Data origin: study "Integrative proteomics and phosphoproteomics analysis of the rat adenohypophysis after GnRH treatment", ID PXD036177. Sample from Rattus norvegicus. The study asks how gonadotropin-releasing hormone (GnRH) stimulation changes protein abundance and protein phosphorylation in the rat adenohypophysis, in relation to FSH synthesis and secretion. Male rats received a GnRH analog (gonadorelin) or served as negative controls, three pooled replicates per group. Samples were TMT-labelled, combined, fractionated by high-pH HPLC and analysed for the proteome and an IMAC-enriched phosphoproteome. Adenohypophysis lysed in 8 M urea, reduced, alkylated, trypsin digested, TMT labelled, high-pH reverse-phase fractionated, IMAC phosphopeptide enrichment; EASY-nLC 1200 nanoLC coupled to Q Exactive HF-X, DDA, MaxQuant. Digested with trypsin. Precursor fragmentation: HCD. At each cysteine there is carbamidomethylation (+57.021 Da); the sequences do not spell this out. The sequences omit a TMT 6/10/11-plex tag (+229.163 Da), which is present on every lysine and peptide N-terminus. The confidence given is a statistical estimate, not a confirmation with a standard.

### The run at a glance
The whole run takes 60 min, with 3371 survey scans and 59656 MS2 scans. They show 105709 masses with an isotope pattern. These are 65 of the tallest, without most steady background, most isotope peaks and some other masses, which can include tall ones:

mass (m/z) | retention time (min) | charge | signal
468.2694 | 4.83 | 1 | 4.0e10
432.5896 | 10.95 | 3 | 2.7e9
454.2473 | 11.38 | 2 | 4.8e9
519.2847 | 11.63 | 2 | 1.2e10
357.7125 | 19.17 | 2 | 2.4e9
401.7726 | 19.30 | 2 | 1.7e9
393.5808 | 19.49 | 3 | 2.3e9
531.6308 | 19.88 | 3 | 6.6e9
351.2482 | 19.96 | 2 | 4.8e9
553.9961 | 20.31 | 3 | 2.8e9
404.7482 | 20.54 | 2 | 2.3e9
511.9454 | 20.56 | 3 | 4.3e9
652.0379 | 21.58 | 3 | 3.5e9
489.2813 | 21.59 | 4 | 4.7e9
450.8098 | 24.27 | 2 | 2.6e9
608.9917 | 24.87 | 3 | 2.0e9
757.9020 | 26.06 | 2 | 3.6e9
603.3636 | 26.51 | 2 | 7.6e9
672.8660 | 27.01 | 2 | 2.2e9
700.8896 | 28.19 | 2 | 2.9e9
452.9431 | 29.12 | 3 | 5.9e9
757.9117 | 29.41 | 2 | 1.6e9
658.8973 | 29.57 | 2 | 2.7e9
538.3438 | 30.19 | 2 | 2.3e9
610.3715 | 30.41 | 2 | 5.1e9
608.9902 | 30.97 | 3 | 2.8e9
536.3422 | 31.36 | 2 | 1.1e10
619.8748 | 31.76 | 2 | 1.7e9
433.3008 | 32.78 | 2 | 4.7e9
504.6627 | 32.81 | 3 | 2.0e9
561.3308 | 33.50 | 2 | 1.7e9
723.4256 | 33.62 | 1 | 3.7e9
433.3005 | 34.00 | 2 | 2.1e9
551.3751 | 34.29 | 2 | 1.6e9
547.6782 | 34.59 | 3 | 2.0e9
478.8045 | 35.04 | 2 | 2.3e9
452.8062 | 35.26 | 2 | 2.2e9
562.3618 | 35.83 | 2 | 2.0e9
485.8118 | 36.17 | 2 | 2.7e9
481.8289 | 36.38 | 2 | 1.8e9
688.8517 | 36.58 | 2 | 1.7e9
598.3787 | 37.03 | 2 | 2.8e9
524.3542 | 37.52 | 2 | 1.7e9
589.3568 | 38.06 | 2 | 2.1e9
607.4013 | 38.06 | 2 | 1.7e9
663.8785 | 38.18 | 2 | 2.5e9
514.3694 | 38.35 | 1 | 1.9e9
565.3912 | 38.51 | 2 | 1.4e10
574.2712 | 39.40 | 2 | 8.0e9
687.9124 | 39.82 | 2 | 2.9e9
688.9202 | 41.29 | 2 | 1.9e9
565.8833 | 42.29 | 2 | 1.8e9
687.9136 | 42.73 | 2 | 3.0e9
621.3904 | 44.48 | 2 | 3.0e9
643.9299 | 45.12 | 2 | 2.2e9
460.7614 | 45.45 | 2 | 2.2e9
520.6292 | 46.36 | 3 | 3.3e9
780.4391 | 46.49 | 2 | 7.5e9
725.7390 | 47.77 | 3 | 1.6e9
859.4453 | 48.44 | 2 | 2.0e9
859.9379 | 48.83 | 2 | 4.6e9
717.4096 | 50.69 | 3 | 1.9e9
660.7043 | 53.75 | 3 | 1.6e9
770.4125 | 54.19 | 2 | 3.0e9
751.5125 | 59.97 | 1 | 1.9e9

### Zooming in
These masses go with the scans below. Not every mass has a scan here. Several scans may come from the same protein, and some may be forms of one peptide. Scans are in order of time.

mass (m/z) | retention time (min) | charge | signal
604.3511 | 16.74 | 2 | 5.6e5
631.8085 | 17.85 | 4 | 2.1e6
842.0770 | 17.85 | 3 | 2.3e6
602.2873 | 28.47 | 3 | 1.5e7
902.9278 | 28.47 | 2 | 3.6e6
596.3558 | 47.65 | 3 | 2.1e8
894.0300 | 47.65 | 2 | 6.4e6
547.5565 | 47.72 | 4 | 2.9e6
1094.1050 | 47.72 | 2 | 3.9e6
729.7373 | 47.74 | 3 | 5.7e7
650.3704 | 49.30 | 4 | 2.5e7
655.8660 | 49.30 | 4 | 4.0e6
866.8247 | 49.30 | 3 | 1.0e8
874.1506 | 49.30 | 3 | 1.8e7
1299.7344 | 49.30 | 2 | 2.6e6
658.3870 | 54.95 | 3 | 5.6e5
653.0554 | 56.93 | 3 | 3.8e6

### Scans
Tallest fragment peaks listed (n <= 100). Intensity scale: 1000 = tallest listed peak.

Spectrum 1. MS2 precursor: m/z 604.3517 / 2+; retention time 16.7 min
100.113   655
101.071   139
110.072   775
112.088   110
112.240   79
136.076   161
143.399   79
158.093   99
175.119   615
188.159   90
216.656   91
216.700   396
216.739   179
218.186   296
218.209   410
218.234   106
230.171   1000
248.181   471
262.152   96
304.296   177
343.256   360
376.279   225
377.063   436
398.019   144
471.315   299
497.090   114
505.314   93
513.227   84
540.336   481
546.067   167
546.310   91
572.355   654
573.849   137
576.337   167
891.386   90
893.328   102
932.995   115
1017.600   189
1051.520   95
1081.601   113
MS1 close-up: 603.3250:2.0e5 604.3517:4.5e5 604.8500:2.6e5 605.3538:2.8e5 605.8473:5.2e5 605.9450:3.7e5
Matched peaks: no ion series assigned
Hits: no confident match

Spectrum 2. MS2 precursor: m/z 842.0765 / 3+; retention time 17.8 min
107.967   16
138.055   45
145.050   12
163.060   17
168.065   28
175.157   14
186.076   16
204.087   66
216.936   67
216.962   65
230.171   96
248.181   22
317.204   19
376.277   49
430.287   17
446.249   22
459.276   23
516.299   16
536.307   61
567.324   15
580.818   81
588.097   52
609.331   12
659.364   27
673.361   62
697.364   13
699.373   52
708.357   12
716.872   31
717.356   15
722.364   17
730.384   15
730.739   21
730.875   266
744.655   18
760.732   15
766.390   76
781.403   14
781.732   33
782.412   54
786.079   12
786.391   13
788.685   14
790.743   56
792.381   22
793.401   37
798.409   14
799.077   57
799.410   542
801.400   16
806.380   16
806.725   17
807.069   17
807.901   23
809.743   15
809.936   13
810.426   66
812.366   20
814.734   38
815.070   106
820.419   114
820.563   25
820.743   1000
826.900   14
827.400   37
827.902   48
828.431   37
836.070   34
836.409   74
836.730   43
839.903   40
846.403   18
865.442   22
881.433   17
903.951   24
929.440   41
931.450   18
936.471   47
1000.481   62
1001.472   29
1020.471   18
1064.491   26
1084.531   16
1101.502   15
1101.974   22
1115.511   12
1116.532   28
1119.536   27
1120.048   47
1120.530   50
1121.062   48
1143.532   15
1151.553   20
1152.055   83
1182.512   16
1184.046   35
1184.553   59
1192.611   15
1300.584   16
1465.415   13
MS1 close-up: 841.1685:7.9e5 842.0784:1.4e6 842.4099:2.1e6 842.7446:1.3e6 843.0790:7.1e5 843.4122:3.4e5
Matched peaks:
ion	m/z
whole tag	230.171
b1	317.204
y1	376.277
b2	446.249
b4++	459.276
b5++	516.299
y2	536.307
b6++	580.818
b7++	609.331
b8++	673.361
y3	699.373
b9-NH3++	722.364
b9++	730.875
b10++	766.390
y4-CH4SO	782.412
precursor-CH4SO+++	820.743
precursor-H2O+++	836.070
precursor-NH3+++	836.409
b11++	839.903
y4	846.403
y5-CH4SO	929.440
y6-CH4SO	1000.481
y6	1064.491
y7-CH4SO	1115.511
y9-CH4SO	1300.584
Hits:
* SENKNEGQDAM(+15.99)M(+15.99)YCK (prob. 99%)

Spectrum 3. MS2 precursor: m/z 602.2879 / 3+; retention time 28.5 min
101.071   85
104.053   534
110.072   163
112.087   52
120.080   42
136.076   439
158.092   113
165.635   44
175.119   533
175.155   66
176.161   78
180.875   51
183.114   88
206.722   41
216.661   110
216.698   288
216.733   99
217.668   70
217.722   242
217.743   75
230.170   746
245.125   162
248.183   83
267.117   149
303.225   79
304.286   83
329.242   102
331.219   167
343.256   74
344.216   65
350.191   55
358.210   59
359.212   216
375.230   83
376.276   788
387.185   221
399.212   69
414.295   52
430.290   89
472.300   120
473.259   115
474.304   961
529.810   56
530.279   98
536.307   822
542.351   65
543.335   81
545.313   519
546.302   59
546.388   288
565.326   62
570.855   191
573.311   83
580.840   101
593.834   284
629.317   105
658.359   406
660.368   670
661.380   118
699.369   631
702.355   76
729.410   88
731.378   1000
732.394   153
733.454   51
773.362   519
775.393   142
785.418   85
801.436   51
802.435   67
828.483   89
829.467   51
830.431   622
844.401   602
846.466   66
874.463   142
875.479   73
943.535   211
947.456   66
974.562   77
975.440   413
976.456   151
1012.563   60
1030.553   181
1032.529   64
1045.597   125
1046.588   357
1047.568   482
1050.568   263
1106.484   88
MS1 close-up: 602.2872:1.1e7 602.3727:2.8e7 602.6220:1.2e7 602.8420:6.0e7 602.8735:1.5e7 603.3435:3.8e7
Against scan 2, this peptide measures about 719.37 Da lighter. The peaks in common include scan 2's y1, y2 and y3.
Matched peaks:
ion	m/z
immonium Q	101.071
immonium M	104.053
immonium Y	136.076
whole tag	230.170
b1	344.216
y3++	350.191
y1	376.276
b2	473.259
b3	530.279
y2	536.307
y3	699.369
b5	773.362
b6	844.401
b7	975.440
b8	1106.484
Hits:
* NEGQDAMMYCK (prob. 99%)

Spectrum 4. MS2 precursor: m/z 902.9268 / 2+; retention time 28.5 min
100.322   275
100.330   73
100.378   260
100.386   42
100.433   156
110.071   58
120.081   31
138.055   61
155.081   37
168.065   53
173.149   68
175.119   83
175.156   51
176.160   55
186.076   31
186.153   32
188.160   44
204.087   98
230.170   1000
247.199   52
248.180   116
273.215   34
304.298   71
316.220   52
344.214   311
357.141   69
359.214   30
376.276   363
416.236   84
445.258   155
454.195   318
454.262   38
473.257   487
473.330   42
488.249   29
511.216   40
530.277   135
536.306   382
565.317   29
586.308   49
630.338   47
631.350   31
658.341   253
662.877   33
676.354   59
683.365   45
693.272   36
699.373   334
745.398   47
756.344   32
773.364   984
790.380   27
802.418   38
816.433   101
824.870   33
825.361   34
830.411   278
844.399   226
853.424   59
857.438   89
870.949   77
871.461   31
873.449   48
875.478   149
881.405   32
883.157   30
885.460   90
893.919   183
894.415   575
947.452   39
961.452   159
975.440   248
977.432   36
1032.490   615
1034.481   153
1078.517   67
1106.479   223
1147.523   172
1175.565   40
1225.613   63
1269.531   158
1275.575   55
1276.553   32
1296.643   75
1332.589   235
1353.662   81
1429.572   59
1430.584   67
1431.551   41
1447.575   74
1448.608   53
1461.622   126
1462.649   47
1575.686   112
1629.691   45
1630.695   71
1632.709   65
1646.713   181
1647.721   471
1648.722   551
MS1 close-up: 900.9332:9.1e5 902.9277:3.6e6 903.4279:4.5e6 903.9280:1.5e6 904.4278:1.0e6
The same neutral mass as scan 3, in a different charge state and at about the same time. Recurring here: that scan's b3, b5, b6, b7, b8, y1, y2 and y3.
Matched peaks:
ion	m/z
whole tag	230.170
a1	316.220
b1	344.214
y1	376.276
a2	445.258
b2	473.257
b3	530.277
y2	536.306
a4	630.338
b4	658.341
y3	699.373
b5-NH3	756.344
b5	773.364
y4	830.411
b6	844.399
precursor-H2O++	893.919
precursor-NH3++	894.415
a7	947.452
y5	961.452
b7	975.440
y6	1032.490
b8	1106.479
y7	1147.523
y8	1275.575
y9	1332.589
b10	1429.572
b10 13C	1430.584
Hits:
* NEGQDAMMYCK (prob. 99%)

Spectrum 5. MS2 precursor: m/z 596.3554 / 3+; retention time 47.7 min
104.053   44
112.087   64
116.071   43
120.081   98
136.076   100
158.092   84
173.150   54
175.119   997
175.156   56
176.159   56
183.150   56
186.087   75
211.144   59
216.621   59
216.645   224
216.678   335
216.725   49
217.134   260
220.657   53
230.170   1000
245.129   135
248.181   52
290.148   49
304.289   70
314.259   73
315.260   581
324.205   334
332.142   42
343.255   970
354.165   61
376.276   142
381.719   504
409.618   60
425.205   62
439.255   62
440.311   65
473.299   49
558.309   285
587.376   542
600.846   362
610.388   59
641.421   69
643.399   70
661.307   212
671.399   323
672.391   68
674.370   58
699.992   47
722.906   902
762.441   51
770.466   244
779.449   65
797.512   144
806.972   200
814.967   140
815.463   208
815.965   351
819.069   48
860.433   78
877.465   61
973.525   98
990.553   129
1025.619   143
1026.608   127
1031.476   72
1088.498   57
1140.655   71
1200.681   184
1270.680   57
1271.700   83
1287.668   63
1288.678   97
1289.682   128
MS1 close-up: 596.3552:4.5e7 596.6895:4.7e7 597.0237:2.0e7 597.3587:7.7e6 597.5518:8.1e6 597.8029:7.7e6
Matched peaks:
ion	m/z
immonium R-NH3	112.087
immonium F	120.081
y1-NH3	158.092
y1	175.119
PI-CO internal	183.150
PI internal	211.144
PF-CO internal	217.134
whole tag	230.170
PF internal	245.129
y2	290.148
a1	315.260
y3++	324.205
b1	343.255
y4++	381.719
PIID internal	439.255
b2	440.311
b3	587.376
y8++	600.846
y9++	674.370
y10++	722.906
y4	762.441
b5	797.512
b10++	806.972
y5-NH3	860.433
y5	877.465
y6-NH3	973.525
y6	990.553
b7	1025.619
b8	1140.655
y8	1200.681
Hits:
* LPFPIIDDKDR (prob. 99%)

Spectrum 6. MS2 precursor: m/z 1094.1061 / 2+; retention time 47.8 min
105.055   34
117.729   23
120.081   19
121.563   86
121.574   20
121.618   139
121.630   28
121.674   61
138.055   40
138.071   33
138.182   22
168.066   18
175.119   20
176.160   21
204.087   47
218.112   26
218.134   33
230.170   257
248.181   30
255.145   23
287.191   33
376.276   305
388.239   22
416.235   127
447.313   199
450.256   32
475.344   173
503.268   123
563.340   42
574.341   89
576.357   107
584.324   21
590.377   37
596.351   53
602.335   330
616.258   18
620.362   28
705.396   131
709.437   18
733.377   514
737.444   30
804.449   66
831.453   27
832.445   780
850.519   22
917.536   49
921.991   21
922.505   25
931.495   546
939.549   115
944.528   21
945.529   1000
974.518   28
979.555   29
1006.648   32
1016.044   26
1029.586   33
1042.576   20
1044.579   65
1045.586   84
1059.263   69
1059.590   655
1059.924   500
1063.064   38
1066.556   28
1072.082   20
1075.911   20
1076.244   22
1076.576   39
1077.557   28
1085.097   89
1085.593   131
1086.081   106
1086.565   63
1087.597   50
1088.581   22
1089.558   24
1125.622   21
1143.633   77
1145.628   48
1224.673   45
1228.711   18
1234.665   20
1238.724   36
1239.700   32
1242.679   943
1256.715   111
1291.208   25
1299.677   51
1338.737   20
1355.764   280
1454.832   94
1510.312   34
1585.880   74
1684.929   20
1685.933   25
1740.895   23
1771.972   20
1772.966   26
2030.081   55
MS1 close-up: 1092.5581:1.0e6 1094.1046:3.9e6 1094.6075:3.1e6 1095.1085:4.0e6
Matched peaks:
ion	m/z
whole tag	230.170
b1	287.191
y1	376.276
a2	388.239
b2	416.235
y2	447.313
b3	503.268
a4	574.341
y3	576.357
b4-H2O	584.324
b4	602.335
y4	705.396
b5	733.377
a6	804.449
b6	832.445
a7	917.536
y6	931.495
b7	945.529
b8	1042.576
y7	1044.579
y7 13C	1045.586
precursor-H2O++	1085.097
precursor-NH3++	1085.593
b9-H2O	1125.622
b9	1143.633
y8	1145.628
y9-H2O	1224.673
a10	1228.711
y9	1242.679
b10	1256.715
y10-NH3	1338.737
y10	1355.764
y11	1454.832
y12	1585.880
y13	1684.929
y13 13C	1685.933
b14	1740.895
y14	1771.972
y14 13C	1772.966
Hits:
* GESVMVLPTLPEEEAK (prob. 99%)

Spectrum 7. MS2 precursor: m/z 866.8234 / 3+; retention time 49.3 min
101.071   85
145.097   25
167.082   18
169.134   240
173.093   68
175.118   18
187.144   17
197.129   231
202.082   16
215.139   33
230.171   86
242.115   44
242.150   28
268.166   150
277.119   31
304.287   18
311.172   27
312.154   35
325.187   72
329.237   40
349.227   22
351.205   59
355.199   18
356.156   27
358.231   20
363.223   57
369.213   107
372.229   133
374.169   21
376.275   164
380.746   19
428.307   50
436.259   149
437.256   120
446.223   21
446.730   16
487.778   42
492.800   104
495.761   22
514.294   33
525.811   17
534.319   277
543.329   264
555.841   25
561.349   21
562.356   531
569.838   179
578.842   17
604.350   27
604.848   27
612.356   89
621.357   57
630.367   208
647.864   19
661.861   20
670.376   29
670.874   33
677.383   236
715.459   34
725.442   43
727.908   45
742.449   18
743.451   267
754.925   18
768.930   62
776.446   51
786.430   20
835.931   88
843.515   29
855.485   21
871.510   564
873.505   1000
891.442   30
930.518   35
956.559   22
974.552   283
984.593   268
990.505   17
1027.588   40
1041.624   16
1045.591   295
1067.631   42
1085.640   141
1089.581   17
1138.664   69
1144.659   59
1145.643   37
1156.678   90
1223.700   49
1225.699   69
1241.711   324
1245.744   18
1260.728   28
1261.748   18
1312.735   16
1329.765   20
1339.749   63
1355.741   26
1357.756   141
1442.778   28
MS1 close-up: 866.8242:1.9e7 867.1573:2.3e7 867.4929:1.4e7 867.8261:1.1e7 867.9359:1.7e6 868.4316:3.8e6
Matched peaks:
ion	m/z
immonium Q	101.071
TA-CO internal	145.097
PV-CO internal	169.134
TA internal	173.093
LT-CO internal	187.144
PV internal	197.129
SN internal	202.082
LT internal	215.139
whole tag	230.171
LQ internal	242.150
PVA internal	268.166
NPV internal	311.172
PVD internal	312.154
b1	329.237
PVAT internal	369.213
TASN internal	374.169
y1	376.275
b2	428.307
y5++	437.256
y6++	487.778
y7-H2O++	514.294
b3	543.329
y2	562.356
b4-H2O	612.356
y9++	621.357
b4	630.367
y3	677.383
a5	715.459
b5-H2O	725.442
b5	743.451
y4	776.446
a6	843.515
y5-H2O	855.485
b6	871.510
y5	873.505
y6	974.552
b7	984.593
y7-H2O	1027.588
y7	1045.591
b8-H2O	1067.631
b8	1085.640
b9-H2O	1138.664
y8	1144.659
b9	1156.678
y9-H2O	1223.700
b10-H2O	1225.699
y9	1241.711
a11	1329.765
b11-H2O	1339.749
y10	1355.741
b11	1357.756
y11	1442.778
Hits:
* VVDSLQLTASNPVATPVDWK (prob. 99%)

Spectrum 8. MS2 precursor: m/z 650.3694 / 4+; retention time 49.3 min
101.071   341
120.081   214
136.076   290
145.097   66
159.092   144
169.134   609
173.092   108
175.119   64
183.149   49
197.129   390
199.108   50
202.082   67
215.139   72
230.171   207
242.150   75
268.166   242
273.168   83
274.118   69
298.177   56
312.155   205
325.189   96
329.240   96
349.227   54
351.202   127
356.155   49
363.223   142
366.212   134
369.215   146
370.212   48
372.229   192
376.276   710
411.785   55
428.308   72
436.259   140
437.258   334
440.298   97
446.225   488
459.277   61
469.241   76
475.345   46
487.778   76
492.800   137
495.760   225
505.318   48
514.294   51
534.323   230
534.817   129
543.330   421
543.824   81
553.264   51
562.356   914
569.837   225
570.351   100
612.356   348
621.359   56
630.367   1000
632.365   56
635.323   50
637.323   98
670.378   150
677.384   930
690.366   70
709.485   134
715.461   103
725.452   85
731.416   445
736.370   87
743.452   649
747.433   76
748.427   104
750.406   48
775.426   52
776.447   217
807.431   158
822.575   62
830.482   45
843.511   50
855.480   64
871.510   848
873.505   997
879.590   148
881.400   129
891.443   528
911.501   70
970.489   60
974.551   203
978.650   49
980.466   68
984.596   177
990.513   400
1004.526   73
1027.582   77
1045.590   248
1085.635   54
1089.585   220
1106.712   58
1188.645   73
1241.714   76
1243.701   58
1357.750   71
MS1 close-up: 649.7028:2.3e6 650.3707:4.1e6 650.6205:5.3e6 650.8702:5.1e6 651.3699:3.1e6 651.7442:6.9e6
The same neutral mass as scan 7, in a different charge state and at about the same time. Recurring here: scan 7's y4, y5, y5++, y6, y6++, y7, y9 and y9++.
Matched peaks:
ion	m/z
immonium Q	101.071
TA-CO internal	145.097
immonium W	159.092
PV-CO internal	169.134
TA internal	173.092
PV internal	197.129
TP internal	199.108
SN internal	202.082
LT internal	215.139
whole tag	230.171
LQ internal	242.150
PVA internal	268.166
y2-NH3++	273.168
TPV internal	298.177
PVD internal	312.155
b1	329.240
PVAT internal	369.215
y1	376.276
b2	428.308
y5++	437.258
y6++	487.778
y7-H2O++	514.294
b3	543.330
y2	562.356
b4-H2O	612.356
y9++	621.359
b4	630.367
y3	677.384
a5	715.461
b5	743.452
y4	776.447
a6	843.511
b6	871.510
y5	873.505
y6	974.551
b7	984.596
y7-H2O	1027.582
y7	1045.590
b8	1085.635
y9	1241.714
b10	1243.701
b11	1357.750
Hits:
* VVDSLQLTASNPVATPVDWK (prob. 99%)

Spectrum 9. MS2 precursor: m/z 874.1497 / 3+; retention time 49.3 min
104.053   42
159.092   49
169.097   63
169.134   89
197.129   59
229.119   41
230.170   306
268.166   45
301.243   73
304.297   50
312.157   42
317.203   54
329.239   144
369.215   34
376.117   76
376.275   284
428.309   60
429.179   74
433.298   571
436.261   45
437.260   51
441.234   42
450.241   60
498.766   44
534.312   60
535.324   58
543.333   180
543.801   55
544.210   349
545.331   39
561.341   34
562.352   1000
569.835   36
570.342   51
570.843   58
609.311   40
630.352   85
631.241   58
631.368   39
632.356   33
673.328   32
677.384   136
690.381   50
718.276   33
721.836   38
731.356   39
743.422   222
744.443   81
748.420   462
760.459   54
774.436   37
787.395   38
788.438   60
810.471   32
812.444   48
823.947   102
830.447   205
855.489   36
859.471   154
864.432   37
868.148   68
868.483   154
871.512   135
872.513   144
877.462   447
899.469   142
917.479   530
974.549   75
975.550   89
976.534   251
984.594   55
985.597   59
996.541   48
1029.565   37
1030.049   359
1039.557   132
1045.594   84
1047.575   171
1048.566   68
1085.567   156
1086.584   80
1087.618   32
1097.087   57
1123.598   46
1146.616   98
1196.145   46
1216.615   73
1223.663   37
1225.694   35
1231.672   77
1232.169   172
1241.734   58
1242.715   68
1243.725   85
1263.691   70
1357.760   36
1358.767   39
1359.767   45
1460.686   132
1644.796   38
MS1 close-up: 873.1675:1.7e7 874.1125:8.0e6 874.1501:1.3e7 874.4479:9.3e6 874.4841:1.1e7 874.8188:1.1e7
Matched peaks: no ion series assigned
Hits: unassigned

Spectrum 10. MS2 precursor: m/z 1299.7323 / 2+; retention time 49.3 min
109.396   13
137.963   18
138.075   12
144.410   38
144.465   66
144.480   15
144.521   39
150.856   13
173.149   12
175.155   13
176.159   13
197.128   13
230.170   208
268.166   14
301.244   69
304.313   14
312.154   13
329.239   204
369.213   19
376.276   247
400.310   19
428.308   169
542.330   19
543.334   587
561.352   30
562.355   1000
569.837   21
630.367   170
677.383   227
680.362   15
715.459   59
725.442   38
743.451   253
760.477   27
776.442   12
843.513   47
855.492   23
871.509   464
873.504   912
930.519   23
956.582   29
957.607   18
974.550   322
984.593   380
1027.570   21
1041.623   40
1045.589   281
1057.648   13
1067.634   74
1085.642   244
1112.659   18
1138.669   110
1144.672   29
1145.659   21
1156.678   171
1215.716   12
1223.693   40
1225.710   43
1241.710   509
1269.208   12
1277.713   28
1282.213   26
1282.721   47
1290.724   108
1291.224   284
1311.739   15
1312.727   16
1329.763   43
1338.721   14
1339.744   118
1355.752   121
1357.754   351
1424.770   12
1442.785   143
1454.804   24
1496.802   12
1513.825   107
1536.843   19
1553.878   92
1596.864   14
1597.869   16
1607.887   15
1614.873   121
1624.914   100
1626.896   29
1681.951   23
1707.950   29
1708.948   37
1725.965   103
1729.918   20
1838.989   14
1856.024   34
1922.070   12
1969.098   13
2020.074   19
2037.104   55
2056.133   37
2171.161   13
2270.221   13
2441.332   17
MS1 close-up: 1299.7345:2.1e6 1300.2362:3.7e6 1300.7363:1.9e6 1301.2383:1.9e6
Same neutral mass as scan 8, at another charge and at about the same time. The peaks in common include scan 8's b11, y1, y2, y3, y5, y6, y7 and y9.
Matched peaks:
ion	m/z
PV internal	197.128
whole tag	230.170
PVA internal	268.166
a1	301.244
PVD internal	312.154
b1	329.239
PVAT internal	369.213
y1	376.276
a2	400.310
b2	428.308
b3	543.334
y2	562.355
b4	630.367
y3	677.383
a5	715.459
b5-H2O	725.442
b5	743.451
a6	843.513
y5-H2O	855.492
b6	871.509
y5	873.504
y6	974.550
b7	984.593
y7-H2O	1027.570
y7	1045.589
a8	1057.648
b8-H2O	1067.634
b8	1085.642
b9-H2O	1138.669
b9	1156.678
y9-H2O	1223.693
b10-H2O	1225.710
y9	1241.710
precursor-H2O++	1290.724
precursor-NH3++	1291.224
a11	1329.763
y10-NH3	1338.721
b11-H2O	1339.744
y10	1355.752
b11	1357.754
y11-H2O	1424.770
y11	1442.785
b12	1454.804
y12-NH3	1496.802
y12	1513.825
b13-NH3	1536.843
b13	1553.878
y13-H2O	1596.864
y13-H2O 13C	1597.869
b14-NH3	1607.887
y13	1614.873
b14	1624.914
b15-H2O	1707.950
b15-NH3	1708.948
b15	1725.965
y15-NH3	1838.989
y15	1856.024
b17	1922.070
y16	1969.098
b18-NH3	2020.074
b18	2037.104
y17	2056.133
y18	2171.161
y19	2270.221
Hits:
* VVDSLQLTASNPVATPVDWK (prob. 99%)

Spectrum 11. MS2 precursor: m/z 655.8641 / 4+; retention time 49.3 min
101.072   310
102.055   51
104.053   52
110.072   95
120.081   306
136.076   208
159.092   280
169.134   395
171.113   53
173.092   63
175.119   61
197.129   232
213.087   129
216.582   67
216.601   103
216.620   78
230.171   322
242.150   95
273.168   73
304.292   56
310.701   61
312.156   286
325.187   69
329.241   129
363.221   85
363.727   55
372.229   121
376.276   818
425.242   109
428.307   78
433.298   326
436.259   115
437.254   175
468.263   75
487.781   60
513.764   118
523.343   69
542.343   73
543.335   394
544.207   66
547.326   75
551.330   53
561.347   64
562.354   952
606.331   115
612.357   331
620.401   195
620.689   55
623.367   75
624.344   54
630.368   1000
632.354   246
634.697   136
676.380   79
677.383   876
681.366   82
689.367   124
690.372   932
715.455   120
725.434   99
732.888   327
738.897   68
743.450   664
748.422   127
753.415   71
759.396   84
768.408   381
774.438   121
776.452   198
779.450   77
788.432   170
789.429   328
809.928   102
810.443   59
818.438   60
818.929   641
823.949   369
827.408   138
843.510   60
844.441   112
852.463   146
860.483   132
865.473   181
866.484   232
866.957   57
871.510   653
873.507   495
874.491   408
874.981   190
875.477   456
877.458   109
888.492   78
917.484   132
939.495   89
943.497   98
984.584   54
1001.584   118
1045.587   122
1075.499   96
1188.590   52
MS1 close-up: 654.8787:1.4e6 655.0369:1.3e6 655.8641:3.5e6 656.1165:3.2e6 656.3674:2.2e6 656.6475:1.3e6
Matched peaks: no ion series assigned
Hits: no reliable match

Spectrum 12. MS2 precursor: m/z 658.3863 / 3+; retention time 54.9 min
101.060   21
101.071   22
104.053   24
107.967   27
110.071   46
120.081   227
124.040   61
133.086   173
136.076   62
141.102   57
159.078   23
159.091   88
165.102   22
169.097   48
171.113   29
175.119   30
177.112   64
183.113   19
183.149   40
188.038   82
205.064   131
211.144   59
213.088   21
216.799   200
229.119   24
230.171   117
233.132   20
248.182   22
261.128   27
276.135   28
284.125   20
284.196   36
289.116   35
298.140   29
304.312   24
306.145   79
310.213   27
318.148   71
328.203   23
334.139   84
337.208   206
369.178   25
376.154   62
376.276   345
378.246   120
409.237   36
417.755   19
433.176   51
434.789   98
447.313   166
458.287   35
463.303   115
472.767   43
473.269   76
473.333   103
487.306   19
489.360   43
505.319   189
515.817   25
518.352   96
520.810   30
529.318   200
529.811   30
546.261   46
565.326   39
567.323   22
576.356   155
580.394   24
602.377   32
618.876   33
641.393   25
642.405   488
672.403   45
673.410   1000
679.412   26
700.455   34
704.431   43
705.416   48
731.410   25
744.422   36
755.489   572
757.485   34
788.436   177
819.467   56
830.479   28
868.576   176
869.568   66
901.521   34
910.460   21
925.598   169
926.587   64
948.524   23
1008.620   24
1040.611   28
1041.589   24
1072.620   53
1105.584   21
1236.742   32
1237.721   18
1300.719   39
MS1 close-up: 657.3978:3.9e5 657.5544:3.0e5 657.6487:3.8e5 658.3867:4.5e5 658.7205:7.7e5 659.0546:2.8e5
Matched peaks:
ion	m/z
immonium M	104.053
PA-CO internal	141.102
PA internal	169.097
LG internal	171.113
GM(+15.99) internal	205.064
DP internal	213.088
LD internal	229.119
whole tag	230.171
M(+15.99)L-CO internal	233.132
M(+15.99)L internal	261.128
DPA internal	284.125
LLG internal	284.196
PAE internal	298.140
LGM(+15.99) internal	318.148
y4-H2O++	328.203
y4++	337.208
M(+15.99)LD internal	376.154
y1	376.276
GM(+15.99)LD internal	433.176
b2	458.287
y2-H2O	487.306
y2	505.319
b3	529.318
y3	576.356
b4	642.405
y4	673.410
b5	755.489
y5	788.436
b6	868.576
y6	901.521
b7	925.598
b8	1072.620
y8	1105.584
b10-CH4SO	1236.742
Hits:
* DLAILLGM(+15.99)LDPAEK (prob. 99%)

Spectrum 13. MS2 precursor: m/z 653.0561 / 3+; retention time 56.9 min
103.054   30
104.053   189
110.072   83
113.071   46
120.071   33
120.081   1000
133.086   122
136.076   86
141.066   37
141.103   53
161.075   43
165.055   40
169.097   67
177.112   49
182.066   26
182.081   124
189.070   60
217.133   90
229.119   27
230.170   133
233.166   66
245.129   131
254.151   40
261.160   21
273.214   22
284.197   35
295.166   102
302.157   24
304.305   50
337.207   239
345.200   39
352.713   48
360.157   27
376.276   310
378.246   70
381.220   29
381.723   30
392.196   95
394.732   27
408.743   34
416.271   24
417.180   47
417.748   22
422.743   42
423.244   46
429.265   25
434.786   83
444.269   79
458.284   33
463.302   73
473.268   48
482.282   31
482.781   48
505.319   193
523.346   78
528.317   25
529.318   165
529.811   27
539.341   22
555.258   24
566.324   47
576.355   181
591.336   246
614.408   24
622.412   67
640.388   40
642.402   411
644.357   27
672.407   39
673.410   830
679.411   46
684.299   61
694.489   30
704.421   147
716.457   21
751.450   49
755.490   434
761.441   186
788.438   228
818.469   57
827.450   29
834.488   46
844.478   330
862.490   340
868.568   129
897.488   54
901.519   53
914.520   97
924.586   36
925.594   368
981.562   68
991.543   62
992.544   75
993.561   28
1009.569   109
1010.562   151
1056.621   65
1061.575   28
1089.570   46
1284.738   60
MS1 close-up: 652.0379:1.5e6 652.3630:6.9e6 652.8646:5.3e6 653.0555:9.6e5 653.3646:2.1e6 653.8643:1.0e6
Against scan 12, this peptide measures about 15.99 Da lighter. The peaks in common include that scan's b7, y1, y2, y3, y4, y4++, y5 and y6. Shifted by that mass: scan 12's b8 to 1056.621, y8 to 1089.570.
Matched peaks:
ion	m/z
immonium M	104.053
whole tag	230.170
LLG internal	284.197
y4++	337.207
b1	345.200
MLD internal	360.157
y1	376.276
GMLD internal	417.180
b2	458.284
y2	505.319
b3	529.318
y3	576.355
a4	614.408
b4	642.402
y4	673.410
b5	755.490
y5	788.438
b6	868.568
y6	901.519
b7	925.594
b8	1056.621
y8	1089.570
b10	1284.738
Hits:
* DLAILLGMLDPAEK (prob. 99%)
Further peaks fit a co-eluting peptide: AQHLHQLAADTYK [z=3] - b2 429.265, y2 539.341, b3 566.324, y3 640.388, b4 679.411, y6 897.488

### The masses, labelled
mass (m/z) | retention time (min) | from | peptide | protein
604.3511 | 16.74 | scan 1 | not assigned | -
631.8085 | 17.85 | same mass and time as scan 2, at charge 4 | SENKNEGQDAM(+15.99)M(+15.99)YCK | Nptn
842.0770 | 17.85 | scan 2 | SENKNEGQDAM(+15.99)M(+15.99)YCK | Nptn
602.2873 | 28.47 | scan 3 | NEGQDAMMYCK | Nptn
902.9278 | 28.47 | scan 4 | NEGQDAMMYCK | Nptn
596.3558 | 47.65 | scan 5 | LPFPIIDDKDR | Prdx6
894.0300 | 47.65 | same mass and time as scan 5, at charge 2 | LPFPIIDDKDR | Prdx6
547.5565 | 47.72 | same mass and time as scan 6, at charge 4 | GESVMVLPTLPEEEAK | Prdx6
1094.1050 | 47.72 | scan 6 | GESVMVLPTLPEEEAK | Prdx6
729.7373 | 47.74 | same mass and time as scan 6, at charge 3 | GESVMVLPTLPEEEAK | Prdx6
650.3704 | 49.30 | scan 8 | VVDSLQLTASNPVATPVDWK | Prdx6
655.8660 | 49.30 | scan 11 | not assigned | -
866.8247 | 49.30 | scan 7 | VVDSLQLTASNPVATPVDWK | Prdx6
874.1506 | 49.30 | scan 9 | not assigned | -
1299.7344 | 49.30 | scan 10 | VVDSLQLTASNPVATPVDWK | Prdx6
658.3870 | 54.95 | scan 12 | DLAILLGM(+15.99)LDPAEK | Prdx6
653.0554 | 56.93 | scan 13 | DLAILLGMLDPAEK | Prdx6

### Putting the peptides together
- Scans 2, 3 and 4: 2 peptides of Neuroplastin (Nptn, P97546). These scans cover residues 245-259 of its 393 residues.
- Scans 5, 6, 7, 8, 10, 12 and 13: 4 peptides of Peroxiredoxin-6 (Prdx6, O35244). These scans cover residues 98-122, 163-182 and 184-199 of its 224 residues.